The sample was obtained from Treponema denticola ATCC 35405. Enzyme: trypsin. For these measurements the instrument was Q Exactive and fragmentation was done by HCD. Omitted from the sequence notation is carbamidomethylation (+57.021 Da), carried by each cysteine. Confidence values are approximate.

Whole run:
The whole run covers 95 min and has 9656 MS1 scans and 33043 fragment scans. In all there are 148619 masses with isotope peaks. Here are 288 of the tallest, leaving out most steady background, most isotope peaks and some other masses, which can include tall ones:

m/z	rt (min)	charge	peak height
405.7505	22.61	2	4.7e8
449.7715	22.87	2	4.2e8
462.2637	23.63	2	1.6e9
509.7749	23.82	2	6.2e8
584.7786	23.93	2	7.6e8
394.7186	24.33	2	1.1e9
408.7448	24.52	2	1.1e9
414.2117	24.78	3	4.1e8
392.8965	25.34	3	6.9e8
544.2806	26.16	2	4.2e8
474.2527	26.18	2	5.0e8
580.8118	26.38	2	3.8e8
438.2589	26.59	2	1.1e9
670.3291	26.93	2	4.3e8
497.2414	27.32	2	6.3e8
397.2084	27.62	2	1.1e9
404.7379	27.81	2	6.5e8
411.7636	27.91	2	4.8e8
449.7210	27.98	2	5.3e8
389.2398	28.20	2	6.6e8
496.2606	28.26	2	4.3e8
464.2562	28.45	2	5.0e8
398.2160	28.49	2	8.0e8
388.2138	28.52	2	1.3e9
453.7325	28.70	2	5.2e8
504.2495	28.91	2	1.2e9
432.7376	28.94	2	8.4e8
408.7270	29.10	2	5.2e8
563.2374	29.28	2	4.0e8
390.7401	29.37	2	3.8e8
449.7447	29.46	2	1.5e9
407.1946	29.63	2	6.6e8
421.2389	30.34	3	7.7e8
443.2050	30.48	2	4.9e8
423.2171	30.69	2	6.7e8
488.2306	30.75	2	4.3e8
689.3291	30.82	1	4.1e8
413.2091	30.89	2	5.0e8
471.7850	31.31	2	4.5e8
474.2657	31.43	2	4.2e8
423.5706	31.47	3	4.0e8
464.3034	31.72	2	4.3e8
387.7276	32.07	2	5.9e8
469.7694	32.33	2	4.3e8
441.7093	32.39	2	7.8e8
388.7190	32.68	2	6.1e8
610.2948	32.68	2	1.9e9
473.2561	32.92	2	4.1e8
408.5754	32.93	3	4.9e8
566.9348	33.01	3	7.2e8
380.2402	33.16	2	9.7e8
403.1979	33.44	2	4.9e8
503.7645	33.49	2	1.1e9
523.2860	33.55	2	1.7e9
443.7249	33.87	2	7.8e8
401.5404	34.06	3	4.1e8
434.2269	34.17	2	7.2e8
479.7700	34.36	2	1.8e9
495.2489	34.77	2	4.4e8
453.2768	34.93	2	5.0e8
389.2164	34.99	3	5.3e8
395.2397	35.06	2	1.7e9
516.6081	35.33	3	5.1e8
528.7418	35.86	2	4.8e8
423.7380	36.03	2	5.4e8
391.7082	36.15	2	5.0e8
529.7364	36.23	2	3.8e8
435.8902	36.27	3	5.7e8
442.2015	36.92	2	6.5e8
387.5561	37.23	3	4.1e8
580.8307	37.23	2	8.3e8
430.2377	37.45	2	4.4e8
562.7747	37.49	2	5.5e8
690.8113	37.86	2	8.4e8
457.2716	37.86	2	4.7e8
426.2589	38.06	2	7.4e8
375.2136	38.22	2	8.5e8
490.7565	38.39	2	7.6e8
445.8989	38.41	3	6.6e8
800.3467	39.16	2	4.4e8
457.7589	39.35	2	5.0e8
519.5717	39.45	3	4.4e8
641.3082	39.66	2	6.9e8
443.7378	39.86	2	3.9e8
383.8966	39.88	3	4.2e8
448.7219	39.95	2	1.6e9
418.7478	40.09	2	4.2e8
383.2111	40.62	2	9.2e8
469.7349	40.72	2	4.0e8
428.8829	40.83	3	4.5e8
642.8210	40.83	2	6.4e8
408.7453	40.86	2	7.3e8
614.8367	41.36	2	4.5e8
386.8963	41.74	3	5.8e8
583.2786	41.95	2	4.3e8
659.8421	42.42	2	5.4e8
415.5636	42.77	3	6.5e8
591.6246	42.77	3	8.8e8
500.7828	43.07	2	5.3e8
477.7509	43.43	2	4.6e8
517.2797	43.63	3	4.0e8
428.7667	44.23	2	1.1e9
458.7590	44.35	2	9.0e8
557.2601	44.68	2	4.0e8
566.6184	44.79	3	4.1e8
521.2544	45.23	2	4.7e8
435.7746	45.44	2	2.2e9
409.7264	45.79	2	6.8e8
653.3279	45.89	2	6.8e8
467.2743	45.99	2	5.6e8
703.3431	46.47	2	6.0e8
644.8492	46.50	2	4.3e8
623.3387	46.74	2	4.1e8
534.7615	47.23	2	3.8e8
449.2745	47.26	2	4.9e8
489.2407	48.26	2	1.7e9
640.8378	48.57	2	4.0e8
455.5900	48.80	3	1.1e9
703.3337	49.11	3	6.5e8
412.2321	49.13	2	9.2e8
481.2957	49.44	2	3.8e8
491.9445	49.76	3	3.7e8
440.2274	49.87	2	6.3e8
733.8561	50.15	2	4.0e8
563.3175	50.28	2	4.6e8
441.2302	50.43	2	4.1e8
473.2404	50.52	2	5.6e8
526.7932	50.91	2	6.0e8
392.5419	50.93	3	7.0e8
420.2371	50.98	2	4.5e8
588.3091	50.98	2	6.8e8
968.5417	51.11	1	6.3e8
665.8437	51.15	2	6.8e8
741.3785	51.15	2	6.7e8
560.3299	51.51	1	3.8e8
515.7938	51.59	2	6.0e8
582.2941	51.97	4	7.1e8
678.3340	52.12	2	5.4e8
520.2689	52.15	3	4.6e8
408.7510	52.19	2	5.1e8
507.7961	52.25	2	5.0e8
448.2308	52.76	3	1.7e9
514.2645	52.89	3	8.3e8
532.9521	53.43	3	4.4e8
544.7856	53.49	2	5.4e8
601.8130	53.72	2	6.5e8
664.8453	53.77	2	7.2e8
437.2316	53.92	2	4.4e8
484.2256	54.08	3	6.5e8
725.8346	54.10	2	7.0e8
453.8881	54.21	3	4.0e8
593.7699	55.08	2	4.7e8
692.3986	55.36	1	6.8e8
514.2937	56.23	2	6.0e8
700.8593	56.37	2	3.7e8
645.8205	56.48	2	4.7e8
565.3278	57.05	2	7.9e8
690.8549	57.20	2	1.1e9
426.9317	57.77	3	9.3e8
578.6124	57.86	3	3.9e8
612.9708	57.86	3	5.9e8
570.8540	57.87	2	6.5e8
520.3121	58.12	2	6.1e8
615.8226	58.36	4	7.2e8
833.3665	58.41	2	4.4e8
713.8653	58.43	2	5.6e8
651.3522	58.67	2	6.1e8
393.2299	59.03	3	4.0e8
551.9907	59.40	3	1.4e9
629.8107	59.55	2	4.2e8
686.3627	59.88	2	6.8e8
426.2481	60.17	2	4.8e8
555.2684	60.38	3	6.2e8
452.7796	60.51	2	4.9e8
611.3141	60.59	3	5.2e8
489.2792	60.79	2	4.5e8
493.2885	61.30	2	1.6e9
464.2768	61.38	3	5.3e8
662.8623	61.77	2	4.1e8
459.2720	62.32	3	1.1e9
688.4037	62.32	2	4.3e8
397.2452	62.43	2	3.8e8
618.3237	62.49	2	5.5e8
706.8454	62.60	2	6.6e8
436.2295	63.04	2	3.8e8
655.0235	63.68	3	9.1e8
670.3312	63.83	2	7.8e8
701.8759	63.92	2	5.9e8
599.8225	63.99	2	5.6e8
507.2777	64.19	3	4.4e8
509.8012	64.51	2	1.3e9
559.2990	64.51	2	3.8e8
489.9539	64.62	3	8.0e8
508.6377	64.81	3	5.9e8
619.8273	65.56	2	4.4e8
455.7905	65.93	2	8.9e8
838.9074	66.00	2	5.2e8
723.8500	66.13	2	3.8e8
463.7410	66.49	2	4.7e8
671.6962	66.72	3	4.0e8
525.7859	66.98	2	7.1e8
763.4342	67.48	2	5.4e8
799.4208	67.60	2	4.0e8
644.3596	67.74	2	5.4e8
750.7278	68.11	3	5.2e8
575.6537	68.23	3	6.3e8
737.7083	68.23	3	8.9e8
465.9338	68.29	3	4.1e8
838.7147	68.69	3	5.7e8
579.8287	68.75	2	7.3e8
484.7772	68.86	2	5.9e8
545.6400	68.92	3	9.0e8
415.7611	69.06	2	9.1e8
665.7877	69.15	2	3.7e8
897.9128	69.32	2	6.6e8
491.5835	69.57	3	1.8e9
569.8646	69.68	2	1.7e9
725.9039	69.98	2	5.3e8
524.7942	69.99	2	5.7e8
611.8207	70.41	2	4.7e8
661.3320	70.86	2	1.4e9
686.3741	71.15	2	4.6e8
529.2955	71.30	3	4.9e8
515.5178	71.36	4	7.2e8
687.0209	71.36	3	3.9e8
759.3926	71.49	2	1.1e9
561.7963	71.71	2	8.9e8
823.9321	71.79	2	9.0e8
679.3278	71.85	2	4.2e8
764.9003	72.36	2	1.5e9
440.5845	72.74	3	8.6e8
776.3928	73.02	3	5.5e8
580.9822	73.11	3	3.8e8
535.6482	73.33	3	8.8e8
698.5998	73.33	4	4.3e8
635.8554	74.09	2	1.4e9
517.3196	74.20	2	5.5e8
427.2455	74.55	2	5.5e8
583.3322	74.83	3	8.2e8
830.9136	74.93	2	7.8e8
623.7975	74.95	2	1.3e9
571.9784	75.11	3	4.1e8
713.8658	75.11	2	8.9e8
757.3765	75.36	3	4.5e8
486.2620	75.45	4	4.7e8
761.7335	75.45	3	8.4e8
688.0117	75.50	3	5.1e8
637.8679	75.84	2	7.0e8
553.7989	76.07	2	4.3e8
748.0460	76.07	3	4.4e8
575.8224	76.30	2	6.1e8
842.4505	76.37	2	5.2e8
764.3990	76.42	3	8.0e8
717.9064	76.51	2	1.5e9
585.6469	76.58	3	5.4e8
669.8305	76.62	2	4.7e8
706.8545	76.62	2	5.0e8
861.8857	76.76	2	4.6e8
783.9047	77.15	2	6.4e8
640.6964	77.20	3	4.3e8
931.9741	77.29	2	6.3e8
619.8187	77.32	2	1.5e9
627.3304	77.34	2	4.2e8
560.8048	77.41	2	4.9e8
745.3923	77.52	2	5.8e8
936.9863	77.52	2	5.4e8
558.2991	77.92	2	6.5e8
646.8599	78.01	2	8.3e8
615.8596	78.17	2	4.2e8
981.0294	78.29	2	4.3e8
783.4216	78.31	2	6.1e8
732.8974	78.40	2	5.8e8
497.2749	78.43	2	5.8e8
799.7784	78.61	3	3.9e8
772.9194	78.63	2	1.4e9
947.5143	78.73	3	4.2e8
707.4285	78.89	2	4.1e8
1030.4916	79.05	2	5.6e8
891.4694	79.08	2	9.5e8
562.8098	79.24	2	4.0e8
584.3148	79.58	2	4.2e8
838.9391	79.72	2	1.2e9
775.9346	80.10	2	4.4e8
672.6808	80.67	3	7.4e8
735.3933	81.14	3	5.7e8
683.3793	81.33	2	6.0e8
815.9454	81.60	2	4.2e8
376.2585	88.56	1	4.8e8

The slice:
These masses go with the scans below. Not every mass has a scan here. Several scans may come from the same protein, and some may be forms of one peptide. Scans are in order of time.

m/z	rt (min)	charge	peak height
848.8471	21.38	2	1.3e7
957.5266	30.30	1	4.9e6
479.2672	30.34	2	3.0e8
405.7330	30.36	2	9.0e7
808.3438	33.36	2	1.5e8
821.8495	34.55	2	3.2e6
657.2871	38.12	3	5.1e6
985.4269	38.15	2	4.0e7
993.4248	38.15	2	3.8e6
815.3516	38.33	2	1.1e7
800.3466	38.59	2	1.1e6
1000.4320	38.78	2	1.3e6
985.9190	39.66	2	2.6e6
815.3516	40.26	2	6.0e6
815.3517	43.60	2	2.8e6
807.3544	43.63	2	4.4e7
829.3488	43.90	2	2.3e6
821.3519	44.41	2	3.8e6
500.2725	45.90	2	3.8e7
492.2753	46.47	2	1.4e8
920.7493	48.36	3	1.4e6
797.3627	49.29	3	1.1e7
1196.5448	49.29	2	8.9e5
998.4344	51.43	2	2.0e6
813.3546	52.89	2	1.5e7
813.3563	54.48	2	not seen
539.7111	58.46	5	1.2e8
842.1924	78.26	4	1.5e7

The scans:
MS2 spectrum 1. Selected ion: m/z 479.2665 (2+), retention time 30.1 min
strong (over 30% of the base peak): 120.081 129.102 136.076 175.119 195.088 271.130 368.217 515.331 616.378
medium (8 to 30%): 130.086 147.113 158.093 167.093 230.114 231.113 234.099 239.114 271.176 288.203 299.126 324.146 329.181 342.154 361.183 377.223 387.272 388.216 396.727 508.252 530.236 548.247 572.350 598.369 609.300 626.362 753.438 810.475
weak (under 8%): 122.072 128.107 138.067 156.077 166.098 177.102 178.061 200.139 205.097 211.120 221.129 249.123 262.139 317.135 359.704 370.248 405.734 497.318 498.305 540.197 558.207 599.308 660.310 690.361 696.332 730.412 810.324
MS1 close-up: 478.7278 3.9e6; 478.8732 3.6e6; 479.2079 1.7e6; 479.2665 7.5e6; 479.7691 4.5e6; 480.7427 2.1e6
ID: FGHTQVLR
Certainty: 0.99
Assignments: 175.119: y1; 288.203: y2; 387.272: y3; 515.331: y4; 616.378: y5; 753.438: y6; 377.223: y6^2; 405.734: y7^2; 205.097: b2; 342.154: b3; 158.093: y1-NH3; 271.176: y2-NH3; 370.248: y3-NH3; 497.318: y4-H2O; 498.305: y4-NH3; 598.369: y5-H2O; 368.217: y6-H2O^2; 396.727: y7-H2O^2; 324.146: b3-H2O; 177.102: a2; 167.093: internal GH-CO; 195.088: internal GH; 211.120: internal HT-CO; 230.114: internal TQ; 239.114: internal HT; 329.181: internal TQV; 120.081: imm. F

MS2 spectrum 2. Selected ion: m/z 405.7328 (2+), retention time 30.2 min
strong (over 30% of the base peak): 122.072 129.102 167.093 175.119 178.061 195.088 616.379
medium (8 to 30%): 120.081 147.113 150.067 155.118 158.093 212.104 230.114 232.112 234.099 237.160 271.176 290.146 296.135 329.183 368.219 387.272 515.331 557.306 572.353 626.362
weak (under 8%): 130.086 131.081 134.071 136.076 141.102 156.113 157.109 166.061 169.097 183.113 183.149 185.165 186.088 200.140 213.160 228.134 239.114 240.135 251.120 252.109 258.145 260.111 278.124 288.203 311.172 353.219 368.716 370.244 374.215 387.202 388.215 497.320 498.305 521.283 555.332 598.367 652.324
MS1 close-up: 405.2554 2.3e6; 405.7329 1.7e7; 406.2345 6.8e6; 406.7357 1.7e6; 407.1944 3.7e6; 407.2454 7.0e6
Relative to scan 1, this peptide measures about 147.07 Da lighter. The two peak together, so the shorter may have broken off the longer in the ion source. Shared peaks include that scan's y1, y2, y3, y4 and y5. Moved by the same mass: that scan's b3 to 195.088 (b2 here).
ID: GHTQVLR
Certainty: 0.99
Assignments: 175.119: y1; 288.203: y2; 387.272: y3; 515.331: y4; 616.379: y5; 195.088: b2; 296.135: b3; 157.109: y1-H2O; 158.093: y1-NH3; 271.176: y2-NH3; 370.244: y3-NH3; 497.320: y4-H2O; 498.305: y4-NH3; 598.367: y5-H2O; 368.219: y6-H2O^2; 278.124: b3-H2O; 167.093: a2; 185.165: internal VL-CO; 200.140: internal QV-CO; 212.104: internal TQ-H2O; 213.160: internal VL; 228.134: internal QV; 230.114: internal TQ; 239.114: internal HT; 311.172: internal TQV-H2O; 329.183: internal TQV

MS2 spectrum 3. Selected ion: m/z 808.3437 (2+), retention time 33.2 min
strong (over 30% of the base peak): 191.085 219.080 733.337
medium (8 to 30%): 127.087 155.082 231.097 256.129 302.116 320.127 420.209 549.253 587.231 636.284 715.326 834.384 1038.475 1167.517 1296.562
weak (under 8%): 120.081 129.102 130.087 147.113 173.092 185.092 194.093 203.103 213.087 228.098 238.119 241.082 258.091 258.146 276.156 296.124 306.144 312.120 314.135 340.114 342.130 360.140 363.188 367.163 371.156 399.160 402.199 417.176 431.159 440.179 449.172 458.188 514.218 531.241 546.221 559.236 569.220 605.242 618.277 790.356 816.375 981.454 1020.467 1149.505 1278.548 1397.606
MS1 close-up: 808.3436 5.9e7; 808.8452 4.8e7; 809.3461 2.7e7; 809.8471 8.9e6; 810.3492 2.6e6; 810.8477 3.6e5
ID: M(ox)ATEEGFTPSEGSEK
Certainty: 0.99
Assignments: 147.113: y1; 276.156: y2; 363.188: y3; 420.209: y4; 549.253: y5; 636.284: y6; 733.337: y7; 834.384: y8; 981.454: y9; 1038.475: y10; 1167.517: y11; 1296.562: y12; 1397.606: y13; 219.080: b2; 320.127: b3; 449.172: b4; 129.102: y1-H2O; 130.087: y1-NH3; 258.146: y2-H2O; 402.199: y4-H2O; 531.241: y5-H2O; 618.277: y6-H2O; 715.326: y7-H2O; 816.375: y8-H2O; 1020.467: y10-H2O; 1149.505: y11-H2O; 1278.548: y12-H2O; 155.082: b2-CH4SO; 256.129: b3-CH4SO; 302.116: b3-H2O; 431.159: b4-H2O; 514.218: b5-CH4SO; 191.085: a2; 173.092: internal AT; 185.092: internal PS; 203.103: internal TE-CO; 213.087: internal TE-H2O; 231.097: internal TE; 296.124: internal PSE-H2O; 306.144: internal GFT; 314.135: internal PSE; 342.130: internal TEE-H2O; 360.140: internal TEE; 371.156: internal PSEG; 458.188: internal PSEGS; 587.231: internal PSEGSE; 120.081: imm. F

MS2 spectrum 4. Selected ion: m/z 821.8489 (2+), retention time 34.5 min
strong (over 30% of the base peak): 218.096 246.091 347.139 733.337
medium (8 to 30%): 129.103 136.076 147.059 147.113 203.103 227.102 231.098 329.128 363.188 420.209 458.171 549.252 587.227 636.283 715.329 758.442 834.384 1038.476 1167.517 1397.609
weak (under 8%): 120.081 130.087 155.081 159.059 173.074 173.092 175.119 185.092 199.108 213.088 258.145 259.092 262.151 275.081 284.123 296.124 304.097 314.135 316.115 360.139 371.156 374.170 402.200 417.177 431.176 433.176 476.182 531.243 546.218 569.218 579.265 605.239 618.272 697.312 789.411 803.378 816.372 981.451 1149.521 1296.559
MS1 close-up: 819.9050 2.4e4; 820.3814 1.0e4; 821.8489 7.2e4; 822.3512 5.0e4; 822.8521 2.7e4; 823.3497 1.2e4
Compared with scan 3, the neutral mass is about 27.01 Da heavier. The peaks in common include that scan's y6, y7, y8, y9, y10, y11, y12 and y13. Shifted by that mass: scan 3's b2 to 246.091, b3 to 347.139, b4 to 476.182.
ID: (carb)-MATEEGFTPSEGSEK
Certainty: 0.85
Alternatives: none of these (confidence 0.15)
Assignments: 147.113: y1; 363.188: y3; 420.209: y4; 549.252: y5; 636.283: y6; 733.337: y7; 834.384: y8; 981.451: y9; 1038.476: y10; 1167.517: y11; 1296.559: y12; 1397.609: y13; 246.091: b2; 347.139: b3; 476.182: b4; 129.103: y1-H2O; 130.087: y1-NH3; 258.145: y2-H2O; 402.200: y4-H2O; 531.243: y5-H2O; 618.272: y6-H2O; 715.329: y7-H2O; 816.372: y8-H2O; 329.128: b3-H2O; 458.171: b4-H2O; 147.059: a1; 218.096: a2; 155.081: internal AT-H2O; 173.092: internal AT; 185.092: internal PS; 199.108: internal TP; 203.103: internal TE-CO; 213.088: internal TE-H2O; 231.098: internal TE; 259.092: internal EE; 296.124: internal PSE-H2O; 314.135: internal PSE; 316.115: internal EEG; 360.139: internal TEE; 371.156: internal PSEG; 431.176: internal ATEE; 120.081: imm. F

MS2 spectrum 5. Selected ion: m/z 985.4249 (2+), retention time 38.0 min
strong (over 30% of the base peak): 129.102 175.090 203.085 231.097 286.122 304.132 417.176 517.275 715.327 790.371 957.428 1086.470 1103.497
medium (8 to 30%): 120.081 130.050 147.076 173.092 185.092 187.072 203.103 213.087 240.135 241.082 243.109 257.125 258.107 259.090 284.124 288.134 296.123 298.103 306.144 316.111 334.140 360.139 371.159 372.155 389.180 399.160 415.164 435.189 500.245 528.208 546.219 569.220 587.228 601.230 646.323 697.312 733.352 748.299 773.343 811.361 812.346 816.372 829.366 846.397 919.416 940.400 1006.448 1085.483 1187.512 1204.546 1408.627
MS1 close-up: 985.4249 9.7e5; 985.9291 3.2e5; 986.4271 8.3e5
ID: MATEEGFTPSEGSEKNQQ
Certainty: 0.99
Assignments: 147.076: y1; 389.180: y3; 517.275: y4; 646.323: y5; 733.352: y6; 790.371: y7; 919.416: y8; 1006.448: y9; 1103.497: y10; 1204.546: y11; 1408.627: y13; 203.085: b2; 304.132: b3; 130.050: y1-NH3; 257.125: y2-H2O; 258.107: y2-NH3; 372.155: y3-NH3; 500.245: y4-NH3; 773.343: y7-NH3; 1085.483: y10-H2O; 1086.470: y10-NH3; 1187.512: y11-NH3; 286.122: b3-H2O; 415.164: b4-H2O; 601.230: b6-H2O; 748.299: b7-H2O; 175.090: a2; 173.092: internal AT; 185.092: internal PS; 187.072: internal EG; 203.103: internal TE-CO; 213.087: internal TE-H2O; 231.097: internal TE; 243.109: internal NQ; 288.134: internal GFT-H2O; 306.144: internal GFT; 334.140: internal EGF; 360.139: internal TEE; 371.159: internal PSEG; 435.189: internal EGFT; 587.228: internal PSEGSE; 120.081: imm. F

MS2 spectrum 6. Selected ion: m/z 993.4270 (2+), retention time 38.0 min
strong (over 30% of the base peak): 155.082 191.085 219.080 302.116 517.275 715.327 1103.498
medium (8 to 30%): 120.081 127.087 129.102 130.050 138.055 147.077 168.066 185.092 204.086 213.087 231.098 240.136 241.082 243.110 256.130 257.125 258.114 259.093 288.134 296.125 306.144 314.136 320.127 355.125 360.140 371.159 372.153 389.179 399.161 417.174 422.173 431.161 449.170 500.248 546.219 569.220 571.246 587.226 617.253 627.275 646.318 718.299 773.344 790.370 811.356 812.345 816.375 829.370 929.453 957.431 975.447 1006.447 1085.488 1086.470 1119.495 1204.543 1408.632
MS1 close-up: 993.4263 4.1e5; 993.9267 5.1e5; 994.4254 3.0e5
Compared with scan 5, the neutral mass is about 16.00 Da heavier. Shared peaks include scan 5's y3, y4, y5, y7, y9, y10, y11 and y13. Moved by the same mass: that scan's b3 to 320.127.
ID: M(ox)ATEEGFTPSEGSEKNQQ
Certainty: 0.99
Assignments: 147.077: y1; 389.179: y3; 517.275: y4; 646.318: y5; 790.370: y7; 1006.447: y9; 1103.498: y10; 1204.543: y11; 1408.632: y13; 219.080: b2; 320.127: b3; 449.170: b4; 130.050: y1-NH3; 257.125: y2-H2O; 372.153: y3-NH3; 500.248: y4-NH3; 773.344: y7-NH3; 1085.488: y10-H2O; 1086.470: y10-NH3; 155.082: b2-CH4SO; 256.130: b3-CH4SO; 302.116: b3-H2O; 431.161: b4-H2O; 191.085: a2; 185.092: internal PS; 213.087: internal TE-H2O; 231.098: internal TE; 241.082: internal EE-H2O; 243.110: internal NQ; 259.093: internal EE; 288.134: internal GFT-H2O; 296.125: internal PSE-H2O; 306.144: internal GFT; 314.136: internal PSE; 360.140: internal TEE; 371.159: internal PSEG; 120.081: imm. F

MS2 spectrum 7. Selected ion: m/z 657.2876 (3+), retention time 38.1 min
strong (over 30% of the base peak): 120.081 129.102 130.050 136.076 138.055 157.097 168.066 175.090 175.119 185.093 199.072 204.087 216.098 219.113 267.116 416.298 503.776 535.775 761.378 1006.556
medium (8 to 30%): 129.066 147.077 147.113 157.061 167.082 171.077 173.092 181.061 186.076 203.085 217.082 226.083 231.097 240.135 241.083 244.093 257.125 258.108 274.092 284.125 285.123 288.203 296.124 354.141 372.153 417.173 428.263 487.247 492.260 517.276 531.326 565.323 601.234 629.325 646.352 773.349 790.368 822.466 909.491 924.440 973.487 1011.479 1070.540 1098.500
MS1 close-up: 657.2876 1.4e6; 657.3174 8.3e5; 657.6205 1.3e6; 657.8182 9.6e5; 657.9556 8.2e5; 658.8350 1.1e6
Same neutral mass as scan 5, at another charge and at about the same time. The peaks in common include that scan's b2, y1, y4 and y7.
ID: MATEEGFTPSEGSEKNQQ
Certainty: 0.60
Alternatives: none of these (confidence 0.40)
Assignments: 147.077: y1; 517.276: y4; 790.368: y7; 203.085: b2; 129.066: y1-H2O; 130.050: y1-NH3; 257.125: y2-H2O; 258.108: y2-NH3; 372.153: y3-NH3; 773.349: y7-NH3; 601.234: b6-H2O; 175.090: a2; 120.081: imm. F

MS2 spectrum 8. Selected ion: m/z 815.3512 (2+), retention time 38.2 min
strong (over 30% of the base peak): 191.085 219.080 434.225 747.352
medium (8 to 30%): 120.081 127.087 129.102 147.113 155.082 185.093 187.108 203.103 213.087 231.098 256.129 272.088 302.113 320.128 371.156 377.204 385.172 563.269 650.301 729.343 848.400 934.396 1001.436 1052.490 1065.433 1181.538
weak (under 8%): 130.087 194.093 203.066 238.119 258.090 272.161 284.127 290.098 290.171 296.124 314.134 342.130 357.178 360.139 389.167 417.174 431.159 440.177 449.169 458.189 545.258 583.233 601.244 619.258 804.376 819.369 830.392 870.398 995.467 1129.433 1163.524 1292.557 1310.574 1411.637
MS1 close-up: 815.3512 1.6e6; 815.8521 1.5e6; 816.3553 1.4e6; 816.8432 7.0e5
Relative to scan 3, this peptide measures about 14.01 Da heavier. Recurring here: that scan's b2, b3, b4 and y1. Shifted by that mass: scan 3's y2 to 290.171, y3 to 377.204, y4 to 434.225, y5 to 563.269, y6 to 650.301.
ID: M(ox)ATEEGFTPSEGSE(me)K
Certainty: 0.90
Assignments: 147.113: y1; 290.171: y2; 377.204: y3; 434.225: y4; 563.269: y5; 650.301: y6; 747.352: y7; 848.400: y8; 995.467: y9; 1052.490: y10; 1181.538: y11; 1310.574: y12; 219.080: b2; 320.128: b3; 449.169: b4; 129.102: y1-H2O; 130.087: y1-NH3; 272.161: y2-H2O; 545.258: y5-H2O; 729.343: y7-H2O; 830.392: y8-H2O; 1163.524: y11-H2O; 1292.557: y12-H2O; 155.082: b2-CH4SO; 256.129: b3-CH4SO; 302.113: b3-H2O; 385.172: b4-CH4SO; 431.159: b4-H2O; 191.085: a2; 185.093: internal PS; 203.103: internal TE-CO; 213.087: internal TE-H2O; 231.098: internal TE; 296.124: internal PSE-H2O; 314.134: internal PSE; 342.130: internal TEE-H2O; 360.139: internal TEE; 371.156: internal PSEG; 458.189: internal PSEGS; 601.244: internal PSEGSE(me); 120.081: imm. F

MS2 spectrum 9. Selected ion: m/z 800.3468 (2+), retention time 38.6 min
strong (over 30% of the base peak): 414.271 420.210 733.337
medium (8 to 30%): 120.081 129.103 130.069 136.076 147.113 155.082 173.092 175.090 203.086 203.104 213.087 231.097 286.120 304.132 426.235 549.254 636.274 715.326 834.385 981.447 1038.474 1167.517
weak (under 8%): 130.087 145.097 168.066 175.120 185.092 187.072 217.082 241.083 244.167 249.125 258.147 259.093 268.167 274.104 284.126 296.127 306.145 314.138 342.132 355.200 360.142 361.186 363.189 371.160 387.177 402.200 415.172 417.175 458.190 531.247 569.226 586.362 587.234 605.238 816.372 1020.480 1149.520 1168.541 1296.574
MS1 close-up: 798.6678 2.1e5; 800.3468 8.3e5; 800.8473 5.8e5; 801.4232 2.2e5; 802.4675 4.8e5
Against scan 3, the neutral mass is about 15.99 Da lighter. Recurring here: scan 3's y4, y5, y7, y8, y9, y10, y11 and y12. Shifted by that mass: scan 3's b2 to 203.086, b3 to 304.132.
ID: MATEEGFTPSEGSEK
Certainty: 0.99
Assignments: 147.113: y1; 363.189: y3; 420.210: y4; 549.254: y5; 733.337: y7; 834.385: y8; 981.447: y9; 1038.474: y10; 1167.517: y11; 1296.574: y12; 203.086: b2; 304.132: b3; 129.103: y1-H2O; 130.087: y1-NH3; 258.147: y2-H2O; 402.200: y4-H2O; 531.247: y5-H2O; 715.326: y7-H2O; 816.372: y8-H2O; 1149.520: y11-H2O; 286.120: b3-H2O; 175.090: a2; 145.097: internal AT-CO; 155.082: internal AT-H2O; 173.092: internal AT; 185.092: internal PS; 187.072: internal EG; 203.104: internal TE-CO; 213.087: internal TE-H2O; 217.082: internal SE; 231.097: internal TE; 241.083: internal EE-H2O; 249.125: internal FT; 259.093: internal EE; 274.104: internal SEG; 306.145: internal GFT; 342.132: internal TEE-H2O; 360.142: internal TEE; 458.190: internal PSEGS; 587.234: internal PSEGSE; 120.081: imm. F

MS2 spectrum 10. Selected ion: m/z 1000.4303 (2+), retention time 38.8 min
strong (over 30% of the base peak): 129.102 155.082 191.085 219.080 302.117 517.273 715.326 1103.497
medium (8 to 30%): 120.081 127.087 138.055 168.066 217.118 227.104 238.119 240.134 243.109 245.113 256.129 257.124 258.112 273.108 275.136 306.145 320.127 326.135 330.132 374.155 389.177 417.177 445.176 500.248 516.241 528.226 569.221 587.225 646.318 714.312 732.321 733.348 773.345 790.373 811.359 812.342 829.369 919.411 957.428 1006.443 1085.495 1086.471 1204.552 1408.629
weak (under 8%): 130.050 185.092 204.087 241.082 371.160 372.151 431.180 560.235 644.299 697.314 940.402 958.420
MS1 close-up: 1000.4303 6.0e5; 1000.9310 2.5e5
Compared with scan 6, the neutral mass is about 14.01 Da heavier. The peaks in common include scan 6's y3, y4, y5, y7, y9, y10, y11 and y13.
ID: M(ox)ATE(me)EGFTPSEGSEKNQQ
Certainty: 0.85
Alternatives: none of these (confidence 0.15)
Assignments: 275.136: y2; 389.177: y3; 517.273: y4; 646.318: y5; 733.348: y6; 790.373: y7; 919.411: y8; 1006.443: y9; 1103.497: y10; 1204.552: y11; 1408.629: y13; 219.080: b2; 320.127: b3; 130.050: y1-NH3; 257.124: y2-H2O; 372.151: y3-NH3; 500.248: y4-NH3; 773.345: y7-NH3; 1085.495: y10-H2O; 1086.471: y10-NH3; 155.082: b2-CH4SO; 256.129: b3-CH4SO; 302.117: b3-H2O; 445.176: b4-H2O; 732.321: b7-CH4SO; 191.085: a2; 185.092: internal PS; 217.118: internal TE(me)-CO; 227.104: internal TE(me)-H2O; 243.109: internal NQ; 245.113: internal TE(me); 273.108: internal E(me)E; 306.145: internal GFT; 330.132: internal E(me)EG; 374.155: internal TE(me)E; 431.180: internal TE(me)EG; 120.081: imm. F

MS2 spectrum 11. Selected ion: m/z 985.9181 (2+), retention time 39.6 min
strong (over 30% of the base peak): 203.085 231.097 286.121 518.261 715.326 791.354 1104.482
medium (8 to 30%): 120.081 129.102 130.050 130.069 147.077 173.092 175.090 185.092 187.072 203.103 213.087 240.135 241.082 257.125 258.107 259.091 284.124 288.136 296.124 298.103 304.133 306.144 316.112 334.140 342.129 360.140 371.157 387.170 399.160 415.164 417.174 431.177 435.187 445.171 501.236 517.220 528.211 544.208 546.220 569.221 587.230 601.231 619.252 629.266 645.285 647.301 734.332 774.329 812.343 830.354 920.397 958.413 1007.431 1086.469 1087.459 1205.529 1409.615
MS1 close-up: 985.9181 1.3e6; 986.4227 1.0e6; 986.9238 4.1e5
Compared with scan 5, the neutral mass is about 0.99 Da heavier. The peaks in common include scan 5's b2, b3 and y1. Moved by the same mass: scan 5's y4 to 518.261, y5 to 647.301, y6 to 734.332, y7 to 791.354, y8 to 920.397.
ID: MATEEGFTPSEGSEKN(deam)QQ
Certainty: 0.90
Alternatives: MATEEGFTPSEGSEKNQ(deam)Q (confidence 0.05)
These differ only in where the modification sits.
Assignments for the leading candidate: 147.077: y1; 518.261: y4; 647.301: y5; 734.332: y6; 791.354: y7; 920.397: y8; 1007.431: y9; 1104.482: y10; 1205.529: y11; 1409.615: y13; 203.085: b2; 304.133: b3; 130.050: y1-NH3; 257.125: y2-H2O; 258.107: y2-NH3; 501.236: y4-NH3; 774.329: y7-NH3; 1086.469: y10-H2O; 1087.459: y10-NH3; 286.121: b3-H2O; 415.164: b4-H2O; 544.208: b5-H2O; 601.231: b6-H2O; 175.090: a2; 173.092: internal AT; 185.092: internal PS; 187.072: internal EG; 203.103: internal TE-CO; 213.087: internal TE-H2O; 231.097: internal TE; 241.082: internal EE-H2O; 259.091: internal EE; 288.136: internal GFT-H2O; 298.103: internal EEG-H2O; 306.144: internal GFT; 316.112: internal EEG; 334.140: internal EGF; 342.129: internal TEE-H2O; 360.140: internal TEE; 371.157: internal PSEG; 431.177: internal ATEE; 435.187: internal EGFT; 587.230: internal PSEGSE; 120.081: imm. F

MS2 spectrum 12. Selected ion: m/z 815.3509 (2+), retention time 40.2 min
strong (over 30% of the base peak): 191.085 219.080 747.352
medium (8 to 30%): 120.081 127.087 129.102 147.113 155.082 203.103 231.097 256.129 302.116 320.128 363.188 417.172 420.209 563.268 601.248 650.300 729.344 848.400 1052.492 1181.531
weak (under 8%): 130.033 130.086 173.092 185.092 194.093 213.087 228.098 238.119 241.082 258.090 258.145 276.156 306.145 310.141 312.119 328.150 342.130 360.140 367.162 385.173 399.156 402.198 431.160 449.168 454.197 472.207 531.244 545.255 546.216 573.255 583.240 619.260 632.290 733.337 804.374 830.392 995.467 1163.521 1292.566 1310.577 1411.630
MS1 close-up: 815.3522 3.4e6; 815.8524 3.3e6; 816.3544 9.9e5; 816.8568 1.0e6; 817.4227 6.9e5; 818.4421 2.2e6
Same precursor as scan 8, but 2 min later. A modification may sit on another residue here, which would move the fragments between the two sites. The peaks in common include scan 8's y5, y6, y7, y8, y9, y10, y11 and y12.
ID: M(ox)ATEEGFTPSE(me)GSEK
Certainty: 0.90
Assignments: 147.113: y1; 276.156: y2; 363.188: y3; 420.209: y4; 563.268: y5; 650.300: y6; 747.352: y7; 848.400: y8; 995.467: y9; 1052.492: y10; 1181.531: y11; 1310.577: y12; 1411.630: y13; 219.080: b2; 320.128: b3; 449.168: b4; 129.102: y1-H2O; 130.086: y1-NH3; 258.145: y2-H2O; 402.198: y4-H2O; 545.255: y5-H2O; 632.290: y6-H2O; 729.344: y7-H2O; 830.392: y8-H2O; 1163.521: y11-H2O; 1292.566: y12-H2O; 155.082: b2-CH4SO; 256.129: b3-CH4SO; 302.116: b3-H2O; 385.173: b4-CH4SO; 431.160: b4-H2O; 191.085: a2; 173.092: internal AT; 185.092: internal PS; 203.103: internal TE-CO; 213.087: internal TE-H2O; 231.097: internal TE; 306.145: internal GFT; 310.141: internal PSE(me)-H2O; 328.150: internal PSE(me); 342.130: internal TEE-H2O; 360.140: internal TEE; 472.207: internal PSE(me)GS; 601.248: internal PSE(me)GSE; 120.081: imm. F

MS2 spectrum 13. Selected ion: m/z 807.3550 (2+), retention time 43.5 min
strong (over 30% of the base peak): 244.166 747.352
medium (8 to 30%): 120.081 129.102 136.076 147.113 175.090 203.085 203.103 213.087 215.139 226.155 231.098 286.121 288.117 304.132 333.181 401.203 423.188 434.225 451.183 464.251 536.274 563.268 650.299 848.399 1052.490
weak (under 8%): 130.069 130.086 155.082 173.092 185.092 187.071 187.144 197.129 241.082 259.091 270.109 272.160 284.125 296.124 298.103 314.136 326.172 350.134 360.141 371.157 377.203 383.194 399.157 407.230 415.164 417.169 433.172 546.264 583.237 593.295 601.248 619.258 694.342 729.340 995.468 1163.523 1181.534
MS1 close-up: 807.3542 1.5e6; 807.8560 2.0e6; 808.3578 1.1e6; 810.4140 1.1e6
Compared with scan 9, the neutral mass is about 14.02 Da heavier. The peaks in common include that scan's b2, b3 and y1. Shifted by that mass: that scan's y3 to 377.203, y4 to 434.225, y5 to 563.268, y7 to 747.352, y8 to 848.399.
ID: MATEEGFTPSEGSE(me)K
Certainty: 0.90
Assignments: 147.113: y1; 377.203: y3; 434.225: y4; 563.268: y5; 650.299: y6; 747.352: y7; 848.399: y8; 995.468: y9; 1052.490: y10; 1181.534: y11; 203.085: b2; 304.132: b3; 433.172: b4; 129.102: y1-H2O; 130.086: y1-NH3; 272.160: y2-H2O; 729.340: y7-H2O; 1163.523: y11-H2O; 286.121: b3-H2O; 415.164: b4-H2O; 175.090: a2; 270.109: internal GSE(me)-H2O; 288.117: internal GSE(me); 296.124: internal PSE-H2O; 314.136: internal PSE; 360.141: internal TEE; 371.157: internal PSEG; 601.248: internal PSEGSE(me); 120.081: imm. F

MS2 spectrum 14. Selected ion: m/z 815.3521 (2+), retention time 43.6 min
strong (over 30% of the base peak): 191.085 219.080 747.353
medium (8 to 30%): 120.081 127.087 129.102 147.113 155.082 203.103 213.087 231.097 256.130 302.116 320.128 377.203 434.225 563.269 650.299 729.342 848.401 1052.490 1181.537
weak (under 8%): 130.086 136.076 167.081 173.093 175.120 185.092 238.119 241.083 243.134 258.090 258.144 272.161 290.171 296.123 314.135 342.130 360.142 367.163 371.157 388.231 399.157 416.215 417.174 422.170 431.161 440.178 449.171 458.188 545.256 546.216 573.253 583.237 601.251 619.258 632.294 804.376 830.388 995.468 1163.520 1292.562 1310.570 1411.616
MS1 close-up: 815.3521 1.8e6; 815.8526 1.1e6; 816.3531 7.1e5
The same precursor as scan 8, but 5 min later. Recurring here: scan 8's y5, y6, y7, y8, y9, y10, y11 and y12.
ID: M(ox)ATEEGFTPSEGSE(me)K
Certainty: 0.90
Assignments: 147.113: y1; 290.171: y2; 377.203: y3; 434.225: y4; 563.269: y5; 650.299: y6; 747.353: y7; 848.401: y8; 995.468: y9; 1052.490: y10; 1181.537: y11; 1310.570: y12; 1411.616: y13; 219.080: b2; 320.128: b3; 449.171: b4; 129.102: y1-H2O; 130.086: y1-NH3; 272.161: y2-H2O; 416.215: y4-H2O; 545.256: y5-H2O; 632.294: y6-H2O; 729.342: y7-H2O; 830.388: y8-H2O; 1163.520: y11-H2O; 1292.562: y12-H2O; 155.082: b2-CH4SO; 256.130: b3-CH4SO; 302.116: b3-H2O; 431.161: b4-H2O; 191.085: a2; 167.081: internal PS-H2O; 173.093: internal AT; 185.092: internal PS; 203.103: internal TE-CO; 213.087: internal TE-H2O; 231.097: internal TE; 296.123: internal PSE-H2O; 314.135: internal PSE; 342.130: internal TEE-H2O; 360.142: internal TEE; 371.157: internal PSEG; 458.188: internal PSEGS; 601.251: internal PSEGSE(me); 120.081: imm. F

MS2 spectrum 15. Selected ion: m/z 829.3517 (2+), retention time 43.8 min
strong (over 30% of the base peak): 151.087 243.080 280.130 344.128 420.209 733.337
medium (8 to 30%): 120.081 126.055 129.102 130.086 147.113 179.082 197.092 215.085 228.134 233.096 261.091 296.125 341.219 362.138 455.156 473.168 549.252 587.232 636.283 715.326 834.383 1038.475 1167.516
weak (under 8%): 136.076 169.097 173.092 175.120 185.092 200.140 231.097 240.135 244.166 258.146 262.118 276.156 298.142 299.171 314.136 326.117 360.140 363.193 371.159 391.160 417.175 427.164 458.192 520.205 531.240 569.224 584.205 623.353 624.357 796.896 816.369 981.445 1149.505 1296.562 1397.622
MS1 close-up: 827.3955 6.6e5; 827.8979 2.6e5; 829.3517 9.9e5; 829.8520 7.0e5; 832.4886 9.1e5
Relative to scan 3, this peptide measures about 42.02 Da heavier. The peaks in common include that scan's y5, y6, y7, y8, y9, y10, y11 and y12. Moved by the same mass: scan 3's b2 to 261.091, b3 to 362.138.
ID: (ac)-M(ox)ATEEGFTPSEGSEK
Certainty: 0.85
Alternatives: none of these (confidence 0.15)
Assignments: 147.113: y1; 276.156: y2; 420.209: y4; 549.252: y5; 636.283: y6; 733.337: y7; 834.383: y8; 981.445: y9; 1038.475: y10; 1167.516: y11; 1296.562: y12; 261.091: b2; 362.138: b3; 129.102: y1-H2O; 130.086: y1-NH3; 258.146: y2-H2O; 531.240: y5-H2O; 715.326: y7-H2O; 816.369: y8-H2O; 1149.505: y11-H2O; 197.092: b2-CH4SO; 243.080: b2-H2O; 298.142: b3-CH4SO; 344.128: b3-H2O; 473.168: b4-H2O; 233.096: a2; 173.092: internal AT; 185.092: internal PS; 231.097: internal TE; 296.125: internal PSE-H2O; 314.136: internal PSE; 360.140: internal TEE; 371.159: internal PSEG; 458.192: internal PSEGS; 587.232: internal PSEGSE; 120.081: imm. F

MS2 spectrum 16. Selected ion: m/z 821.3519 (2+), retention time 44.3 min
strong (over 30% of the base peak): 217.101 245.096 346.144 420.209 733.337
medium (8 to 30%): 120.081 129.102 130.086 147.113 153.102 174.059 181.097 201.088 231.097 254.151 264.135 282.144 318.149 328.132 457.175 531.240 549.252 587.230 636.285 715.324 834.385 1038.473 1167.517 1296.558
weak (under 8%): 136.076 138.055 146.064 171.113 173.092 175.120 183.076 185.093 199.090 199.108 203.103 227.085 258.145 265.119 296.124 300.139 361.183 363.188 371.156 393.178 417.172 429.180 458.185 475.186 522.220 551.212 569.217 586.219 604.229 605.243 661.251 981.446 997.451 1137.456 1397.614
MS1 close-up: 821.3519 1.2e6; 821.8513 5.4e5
Compared with scan 3, the neutral mass is about 26.02 Da heavier. The peaks in common include that scan's y6, y7, y8, y9, y10, y11, y12 and y13. Moved by the same mass: that scan's b2 to 245.096, b3 to 346.144, b4 to 475.186.
ID: (+26)-M(ox)ATEEGFTPSEGSEK
Certainty: 0.90
Assignments: 147.113: y1; 363.188: y3; 420.209: y4; 549.252: y5; 636.285: y6; 733.337: y7; 834.385: y8; 981.446: y9; 1038.473: y10; 1167.517: y11; 1296.558: y12; 1397.614: y13; 174.059: b1; 245.096: b2; 346.144: b3; 475.186: b4; 604.229: b5; 661.251: b6; 129.102: y1-H2O; 130.086: y1-NH3; 258.145: y2-H2O; 531.240: y5-H2O; 715.324: y7-H2O; 181.097: b2-CH4SO; 227.085: b2-H2O; 282.144: b3-CH4SO; 328.132: b3-H2O; 457.175: b4-H2O; 586.219: b5-H2O; 146.064: a1; 217.101: a2; 318.149: a3; 171.113: internal TP-CO; 173.092: internal AT; 185.093: internal PS; 199.108: internal TP; 203.103: internal TE-CO; 231.097: internal TE; 371.156: internal PSEG; 587.230: internal PSEGSE; 120.081: imm. F

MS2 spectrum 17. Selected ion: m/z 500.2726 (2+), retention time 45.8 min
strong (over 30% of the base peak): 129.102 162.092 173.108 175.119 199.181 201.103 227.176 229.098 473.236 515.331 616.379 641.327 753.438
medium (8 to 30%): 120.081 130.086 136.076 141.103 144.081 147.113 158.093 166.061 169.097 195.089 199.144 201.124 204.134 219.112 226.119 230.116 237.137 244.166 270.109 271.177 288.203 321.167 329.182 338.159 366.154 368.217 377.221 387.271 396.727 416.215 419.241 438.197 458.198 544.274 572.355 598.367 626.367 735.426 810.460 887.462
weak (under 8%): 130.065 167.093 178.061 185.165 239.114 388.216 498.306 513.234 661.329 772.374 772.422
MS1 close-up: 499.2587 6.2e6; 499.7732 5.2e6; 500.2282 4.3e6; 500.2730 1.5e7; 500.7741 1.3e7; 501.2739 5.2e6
Relative to scan 1, this peptide measures about 42.01 Da heavier. The peaks in common include that scan's y1, y2, y3, y4, y5, y6 and y6^2.
ID: (ac)-FGHTQVLR
Certainty: 0.90
Assignments: 175.119: y1; 288.203: y2; 387.271: y3; 515.331: y4; 616.379: y5; 753.438: y6; 377.221: y6^2; 810.460: y7; 158.093: y1-NH3; 271.177: y2-NH3; 498.306: y4-NH3; 598.367: y5-H2O; 735.426: y6-H2O; 368.217: y6-H2O^2; 396.727: y7-H2O^2; 229.098: b2-H2O; 366.154: b3-H2O; 162.092: a1; 219.112: a2; 167.093: internal GH-CO; 195.089: internal GH; 230.116: internal TQ; 239.114: internal HT; 329.182: internal TQV; 120.081: imm. F

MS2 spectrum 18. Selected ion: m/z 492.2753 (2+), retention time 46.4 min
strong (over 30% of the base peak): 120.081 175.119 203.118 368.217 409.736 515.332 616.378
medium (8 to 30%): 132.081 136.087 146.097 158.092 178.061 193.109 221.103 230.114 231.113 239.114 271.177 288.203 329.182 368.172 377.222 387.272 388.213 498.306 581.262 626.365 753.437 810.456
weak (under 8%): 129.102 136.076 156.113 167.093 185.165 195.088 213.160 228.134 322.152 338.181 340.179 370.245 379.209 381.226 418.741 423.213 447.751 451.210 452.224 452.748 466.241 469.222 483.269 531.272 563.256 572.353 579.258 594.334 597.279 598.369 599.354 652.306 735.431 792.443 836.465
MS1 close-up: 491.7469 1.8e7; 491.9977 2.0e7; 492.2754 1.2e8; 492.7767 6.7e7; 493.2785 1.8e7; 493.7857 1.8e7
Relative to scan 1, this peptide measures about 26.02 Da heavier. Shared peaks include that scan's y1, y2, y3, y4, y5, y6 and y6^2. Shifted by that mass: scan 1's b2 to 231.113, b3 to 368.172.
ID: (+26)-FGHTQVLR
Certainty: 0.90
Assignments: 175.119: y1; 288.203: y2; 387.272: y3; 515.332: y4; 616.378: y5; 753.437: y6; 377.222: y6^2; 810.456: y7; 231.113: b2; 368.172: b3; 469.222: b4; 597.279: b5; 158.092: y1-NH3; 271.177: y2-NH3; 370.245: y3-NH3; 498.306: y4-NH3; 598.369: y5-H2O; 599.354: y5-NH3; 735.431: y6-H2O; 368.217: y6-H2O^2; 792.443: y7-H2O; 451.210: b4-H2O; 146.097: a1; 203.118: a2; 340.179: a3; 483.269: prec-H2O^2; 167.093: internal GH-CO; 185.165: internal VL-CO; 195.088: internal GH; 213.160: internal VL; 221.103: internal HT-H2O; 228.134: internal QV; 230.114: internal TQ; 239.114: internal HT; 329.182: internal TQV; 466.241: internal HTQV; 120.081: imm. F

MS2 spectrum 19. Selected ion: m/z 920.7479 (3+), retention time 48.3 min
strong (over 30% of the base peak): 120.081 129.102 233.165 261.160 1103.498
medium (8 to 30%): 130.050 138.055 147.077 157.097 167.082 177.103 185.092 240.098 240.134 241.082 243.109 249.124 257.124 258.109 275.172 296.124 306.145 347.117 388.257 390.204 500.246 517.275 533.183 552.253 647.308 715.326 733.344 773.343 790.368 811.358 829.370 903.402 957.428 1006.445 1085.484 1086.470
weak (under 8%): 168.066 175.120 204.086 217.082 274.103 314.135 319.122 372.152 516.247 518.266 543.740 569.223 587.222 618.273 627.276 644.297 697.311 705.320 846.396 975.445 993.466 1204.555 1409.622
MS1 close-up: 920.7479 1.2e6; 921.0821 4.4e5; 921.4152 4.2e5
Compared with scan 6, the neutral mass is about 774.38 Da heavier. The peaks in common include that scan's y1, y4, y7, y9, y10 and y11. Shifted by that mass: scan 6's b2 to 993.466 (b8 here).
ID: FLEQEKM(ox)ATEEGFTPSEGSEKNQQ
Certainty: 0.99
Assignments: 147.077: y1; 517.275: y4; 733.344: y6; 790.368: y7; 1006.445: y9; 1103.498: y10; 552.253: y10^2; 1204.555: y11; 261.160: b2; 390.204: b3; 518.266: b4; 647.308: b5; 993.466: b8; 1409.622: b12; 705.320: b12^2; 829.370: b14^2; 130.050: y1-NH3; 257.124: y2-H2O; 258.109: y2-NH3; 372.152: y3-NH3; 715.326: y6-H2O; 773.343: y7-NH3; 1085.484: y10-H2O; 1086.470: y10-NH3; 543.740: y10-NH3^2; 500.246: b4-H2O; 975.445: b8-H2O; 233.165: a2; 157.097: internal PS-CO; 167.082: internal PS-H2O; 185.092: internal PS; 217.082: internal SE; 243.109: internal NQ; 249.124: internal FT; 274.103: internal SEG; 296.124: internal PSE-H2O; 306.145: internal GFT; 314.135: internal PSE; 120.081: imm. F

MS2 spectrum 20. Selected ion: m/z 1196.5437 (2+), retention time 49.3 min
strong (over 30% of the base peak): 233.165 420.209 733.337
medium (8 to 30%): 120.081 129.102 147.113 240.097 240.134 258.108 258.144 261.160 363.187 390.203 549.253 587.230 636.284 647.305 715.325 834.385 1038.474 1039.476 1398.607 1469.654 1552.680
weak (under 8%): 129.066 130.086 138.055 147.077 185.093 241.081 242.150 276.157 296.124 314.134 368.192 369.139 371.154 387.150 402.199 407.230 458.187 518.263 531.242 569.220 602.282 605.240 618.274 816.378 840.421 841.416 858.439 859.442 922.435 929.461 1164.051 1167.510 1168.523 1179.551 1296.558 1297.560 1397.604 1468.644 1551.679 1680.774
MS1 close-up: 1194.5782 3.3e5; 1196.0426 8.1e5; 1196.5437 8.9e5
ID: FLEQEKM(ox)ATEEGFTPSEGSEK via the M+2 peak
Certainty: 0.99
Assignments: 147.113: y1; 276.157: y2; 363.187: y3; 420.209: y4; 549.253: y5; 636.284: y6; 733.337: y7; 834.385: y8; 1038.474: y10; 1167.510: y11; 1296.558: y12; 1397.604: y13; 1468.644: y14; 261.160: b2; 390.203: b3; 518.263: b4; 647.305: b5; 922.435: b7; 129.102: y1-H2O; 130.086: y1-NH3; 258.144: y2-H2O; 402.199: y4-H2O; 531.242: y5-H2O; 618.274: y6-H2O; 715.325: y7-H2O; 816.378: y8-H2O; 1551.679: y15-CH4SO; 858.439: b7-CH4SO; 233.165: a2; 185.093: internal PS; 240.097: internal EQ-H2O; 258.108: internal EQ; 296.124: internal PSE-H2O; 314.134: internal PSE; 369.139: internal EQE-H2O; 371.154: internal PSEG; 387.150: internal EQE; 458.187: internal PSEGS; 587.230: internal PSEGSE; 120.081: imm. F; 859.442: b7-CH4SO 13C; 1039.476: y10 13C; 1168.523: y11 13C; 1297.560: y12 13C; 1398.607: y13 13C; 1469.654: y14 13C; 1552.680: y15-CH4SO 13C

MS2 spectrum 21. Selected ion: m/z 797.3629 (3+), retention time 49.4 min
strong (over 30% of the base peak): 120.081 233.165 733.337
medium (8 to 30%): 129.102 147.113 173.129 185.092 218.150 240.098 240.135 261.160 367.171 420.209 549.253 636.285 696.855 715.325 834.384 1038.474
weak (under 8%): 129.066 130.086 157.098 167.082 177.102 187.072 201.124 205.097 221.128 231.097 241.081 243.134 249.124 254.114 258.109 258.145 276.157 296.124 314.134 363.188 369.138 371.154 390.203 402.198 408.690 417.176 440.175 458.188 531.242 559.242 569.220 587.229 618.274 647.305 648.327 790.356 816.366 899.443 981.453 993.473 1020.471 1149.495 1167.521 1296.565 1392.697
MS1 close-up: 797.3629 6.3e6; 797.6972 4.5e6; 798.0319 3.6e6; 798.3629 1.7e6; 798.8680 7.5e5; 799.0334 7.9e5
Relative to scan 19, the neutral mass is about 370.15 Da lighter. The peaks in common include scan 19's b2, b3, b5 and b8. Moved by the same mass, divided by the ion's charge: that scan's y6 to 363.188 (y3 here), y7 to 420.209 (y4 here), y9 to 636.285 (y6 here), y10 to 733.337 (y7 here), y10^2 to 367.171 (y7^2 here).
ID: FLEQEKM(ox)ATEEGFTPSEGSEK
Certainty: 0.99
Assignments: 147.113: y1; 276.157: y2; 363.188: y3; 420.209: y4; 549.253: y5; 636.285: y6; 733.337: y7; 367.171: y7^2; 834.384: y8; 981.453: y9; 1038.474: y10; 1167.521: y11; 1296.565: y12; 261.160: b2; 390.203: b3; 647.305: b5; 993.473: b8; 129.102: y1-H2O; 130.086: y1-NH3; 258.145: y2-H2O; 402.198: y4-H2O; 531.242: y5-H2O; 618.274: y6-H2O; 715.325: y7-H2O; 408.690: y8-H2O^2; 1020.471: y10-H2O; 233.165: a2; 157.098: internal PS-CO; 167.082: internal PS-H2O; 177.102: internal GF-CO; 185.092: internal PS; 187.072: internal EG; 205.097: internal GF; 221.128: internal FT-CO; 231.097: internal TE; 240.098: internal EQ-H2O; 243.134: internal LE; 249.124: internal FT; 258.109: internal EQ; 296.124: internal PSE-H2O; 314.134: internal PSE; 371.154: internal PSEG; 458.188: internal PSEGS; 587.229: internal PSEGSE; 120.081: imm. F

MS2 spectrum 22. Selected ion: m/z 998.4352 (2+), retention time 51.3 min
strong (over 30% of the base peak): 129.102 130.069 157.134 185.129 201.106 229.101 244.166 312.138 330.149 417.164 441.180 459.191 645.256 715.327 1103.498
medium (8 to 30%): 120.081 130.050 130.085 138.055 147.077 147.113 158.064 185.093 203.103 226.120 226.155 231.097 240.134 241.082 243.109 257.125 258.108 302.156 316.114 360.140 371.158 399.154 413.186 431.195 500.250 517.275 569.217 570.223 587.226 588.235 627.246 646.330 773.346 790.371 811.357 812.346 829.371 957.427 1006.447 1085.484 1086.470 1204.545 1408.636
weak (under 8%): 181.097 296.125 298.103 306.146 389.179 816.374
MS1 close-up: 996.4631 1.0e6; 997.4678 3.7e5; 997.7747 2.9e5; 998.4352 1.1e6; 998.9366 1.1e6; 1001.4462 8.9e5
Relative to scan 5, this peptide measures about 26.02 Da heavier. The peaks in common include that scan's y1, y3, y4, y7, y9, y10, y11 and y13. Moved by the same mass: that scan's b2 to 229.101, b3 to 330.149.
ID: (+26)-MATEEGFTPSEGSEKNQQ
Certainty: 0.90
Assignments: 147.077: y1; 389.179: y3; 517.275: y4; 790.371: y7; 1006.447: y9; 1103.498: y10; 1204.545: y11; 1408.636: y13; 158.064: b1; 229.101: b2; 330.149: b3; 459.191: b4; 588.235: b5; 645.256: b6; 130.050: y1-NH3; 257.125: y2-H2O; 258.108: y2-NH3; 500.250: y4-NH3; 773.346: y7-NH3; 1085.484: y10-H2O; 1086.470: y10-NH3; 312.138: b3-H2O; 441.180: b4-H2O; 570.223: b5-H2O; 627.246: b6-H2O; 130.069: a1; 201.106: a2; 302.156: a3; 431.195: a4; 185.093: internal PS; 203.103: internal TE-CO; 231.097: internal TE; 243.109: internal NQ; 298.103: internal EEG-H2O; 306.146: internal GFT; 316.114: internal EEG; 360.140: internal TEE; 371.158: internal PSEG; 417.164: internal TEEG; 120.081: imm. F

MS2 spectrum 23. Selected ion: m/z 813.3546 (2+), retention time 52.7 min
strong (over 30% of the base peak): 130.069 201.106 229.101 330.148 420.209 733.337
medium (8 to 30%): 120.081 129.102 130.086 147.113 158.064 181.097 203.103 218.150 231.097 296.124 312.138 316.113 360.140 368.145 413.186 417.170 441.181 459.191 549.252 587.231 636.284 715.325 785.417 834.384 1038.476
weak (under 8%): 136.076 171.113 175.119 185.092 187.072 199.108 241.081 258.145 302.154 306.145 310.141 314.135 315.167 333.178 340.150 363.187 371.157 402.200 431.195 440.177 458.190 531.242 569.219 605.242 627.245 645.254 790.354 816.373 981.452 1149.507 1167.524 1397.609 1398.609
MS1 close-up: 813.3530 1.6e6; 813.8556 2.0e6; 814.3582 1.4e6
Relative to scan 16, this peptide measures about 15.99 Da lighter. Recurring here: that scan's y5, y6, y7, y8, y9, y10, y11 and y13. Moved by the same mass: that scan's b1 to 158.064, b2 to 229.101, b3 to 330.148, b4 to 459.191, b6 to 645.254.
ID: (+26)-MATEEGFTPSEGSEK
Certainty: 0.90
Assignments: 147.113: y1; 363.187: y3; 420.209: y4; 549.252: y5; 636.284: y6; 733.337: y7; 834.384: y8; 981.452: y9; 1038.476: y10; 1167.524: y11; 1397.609: y13; 158.064: b1; 229.101: b2; 330.148: b3; 459.191: b4; 645.254: b6; 129.102: y1-H2O; 130.086: y1-NH3; 258.145: y2-H2O; 402.200: y4-H2O; 531.242: y5-H2O; 715.325: y7-H2O; 816.373: y8-H2O; 1149.507: y11-H2O; 312.138: b3-H2O; 441.181: b4-H2O; 627.245: b6-H2O; 130.069: a1; 201.106: a2; 302.154: a3; 431.195: a4; 171.113: internal TP-CO; 181.097: internal TP-H2O; 185.092: internal PS; 187.072: internal EG; 199.108: internal TP; 203.103: internal TE-CO; 231.097: internal TE; 296.124: internal PSE-H2O; 306.145: internal GFT; 314.135: internal PSE; 316.113: internal EEG; 360.140: internal TEE; 371.157: internal PSEG; 458.190: internal PSEGS; 587.231: internal PSEGSE; 120.081: imm. F; 1398.609: y13 13C

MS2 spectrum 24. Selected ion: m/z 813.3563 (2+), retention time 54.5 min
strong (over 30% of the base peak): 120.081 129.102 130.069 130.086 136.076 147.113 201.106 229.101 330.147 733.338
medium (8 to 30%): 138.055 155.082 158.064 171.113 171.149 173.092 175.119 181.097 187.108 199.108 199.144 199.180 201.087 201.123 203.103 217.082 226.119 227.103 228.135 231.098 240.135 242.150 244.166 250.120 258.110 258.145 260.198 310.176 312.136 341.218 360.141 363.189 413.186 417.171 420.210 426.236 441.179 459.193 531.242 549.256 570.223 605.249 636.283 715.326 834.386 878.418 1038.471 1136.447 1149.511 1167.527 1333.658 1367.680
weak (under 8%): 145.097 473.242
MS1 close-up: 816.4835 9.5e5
The same precursor as scan 23, but 2 min later. Shared peaks include scan 23's y3, y4, y5, y6, y7, y8, y10 and y11.
ID: (+26)-MATEEGFTPSEGSEK
Certainty: 0.90
Assignments: 147.113: y1; 363.189: y3; 420.210: y4; 549.256: y5; 636.283: y6; 733.338: y7; 834.386: y8; 1038.471: y10; 1167.527: y11; 158.064: b1; 229.101: b2; 330.147: b3; 459.193: b4; 129.102: y1-H2O; 130.086: y1-NH3; 258.145: y2-H2O; 531.242: y5-H2O; 715.326: y7-H2O; 1149.511: y11-H2O; 312.136: b3-H2O; 441.179: b4-H2O; 570.223: b5-H2O; 130.069: a1; 201.106: a2; 145.097: internal AT-CO; 155.082: internal AT-H2O; 171.113: internal TP-CO; 173.092: internal AT; 181.097: internal TP-H2O; 199.108: internal TP; 203.103: internal TE-CO; 217.082: internal SE; 231.098: internal TE; 360.141: internal TEE; 120.081: imm. F

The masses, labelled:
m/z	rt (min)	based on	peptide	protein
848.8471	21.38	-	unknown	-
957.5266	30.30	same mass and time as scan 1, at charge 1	FGHTQVLR	flaA
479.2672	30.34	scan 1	FGHTQVLR	flaA
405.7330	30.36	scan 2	GHTQVLR	flaA
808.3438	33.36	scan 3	M(ox)ATEEGFTPSEGSEK	flaA
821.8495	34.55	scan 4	(carb)-MATEEGFTPSEGSEK	flaA
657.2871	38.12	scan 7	MATEEGFTPSEGSEKNQQ (uncertain)	flaA, if the peptide is right
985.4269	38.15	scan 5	MATEEGFTPSEGSEKNQQ	flaA
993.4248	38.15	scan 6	M(ox)ATEEGFTPSEGSEKNQQ	flaA
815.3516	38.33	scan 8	M(ox)ATEEGFTPSEGSE(me)K	flaA
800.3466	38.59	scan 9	MATEEGFTPSEGSEK	flaA
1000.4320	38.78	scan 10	M(ox)ATE(me)EGFTPSEGSEKNQQ	flaA
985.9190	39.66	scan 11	MATEEGFTPSEGSEKN(deam)QQ (site uncertain)	flaA
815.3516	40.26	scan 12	M(ox)ATEEGFTPSE(me)GSEK	flaA
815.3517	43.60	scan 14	M(ox)ATEEGFTPSEGSE(me)K	flaA
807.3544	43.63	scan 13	MATEEGFTPSEGSE(me)K	flaA
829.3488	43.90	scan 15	(ac)-M(ox)ATEEGFTPSEGSEK	flaA
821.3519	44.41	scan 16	(+26)-M(ox)ATEEGFTPSEGSEK	flaA
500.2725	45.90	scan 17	(ac)-FGHTQVLR	flaA
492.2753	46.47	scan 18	(+26)-FGHTQVLR	flaA
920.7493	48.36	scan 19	FLEQEKM(ox)ATEEGFTPSEGSEKNQQ	flaA
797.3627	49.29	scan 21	FLEQEKM(ox)ATEEGFTPSEGSEK	flaA
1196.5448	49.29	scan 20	FLEQEKM(ox)ATEEGFTPSEGSEK via the M+2 peak	flaA
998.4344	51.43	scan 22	(+26)-MATEEGFTPSEGSEKNQQ	flaA
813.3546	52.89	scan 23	(+26)-MATEEGFTPSEGSEK	flaA
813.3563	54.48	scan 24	(+26)-MATEEGFTPSEGSEK	flaA
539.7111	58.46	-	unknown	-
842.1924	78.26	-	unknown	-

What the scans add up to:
- Scans 1, 2, 3, 4, 5, 6, 8, 9, 10, 11, 12, 13, 14, 15, 16, 17, 18, 19, 20, 21, 22, 23 and 24: 6 peptides of Flagellar filament outer layer protein (flaA, Q73M00). These scans cover residues 318-349 of its 349 residues. Scan 7 may belong here too.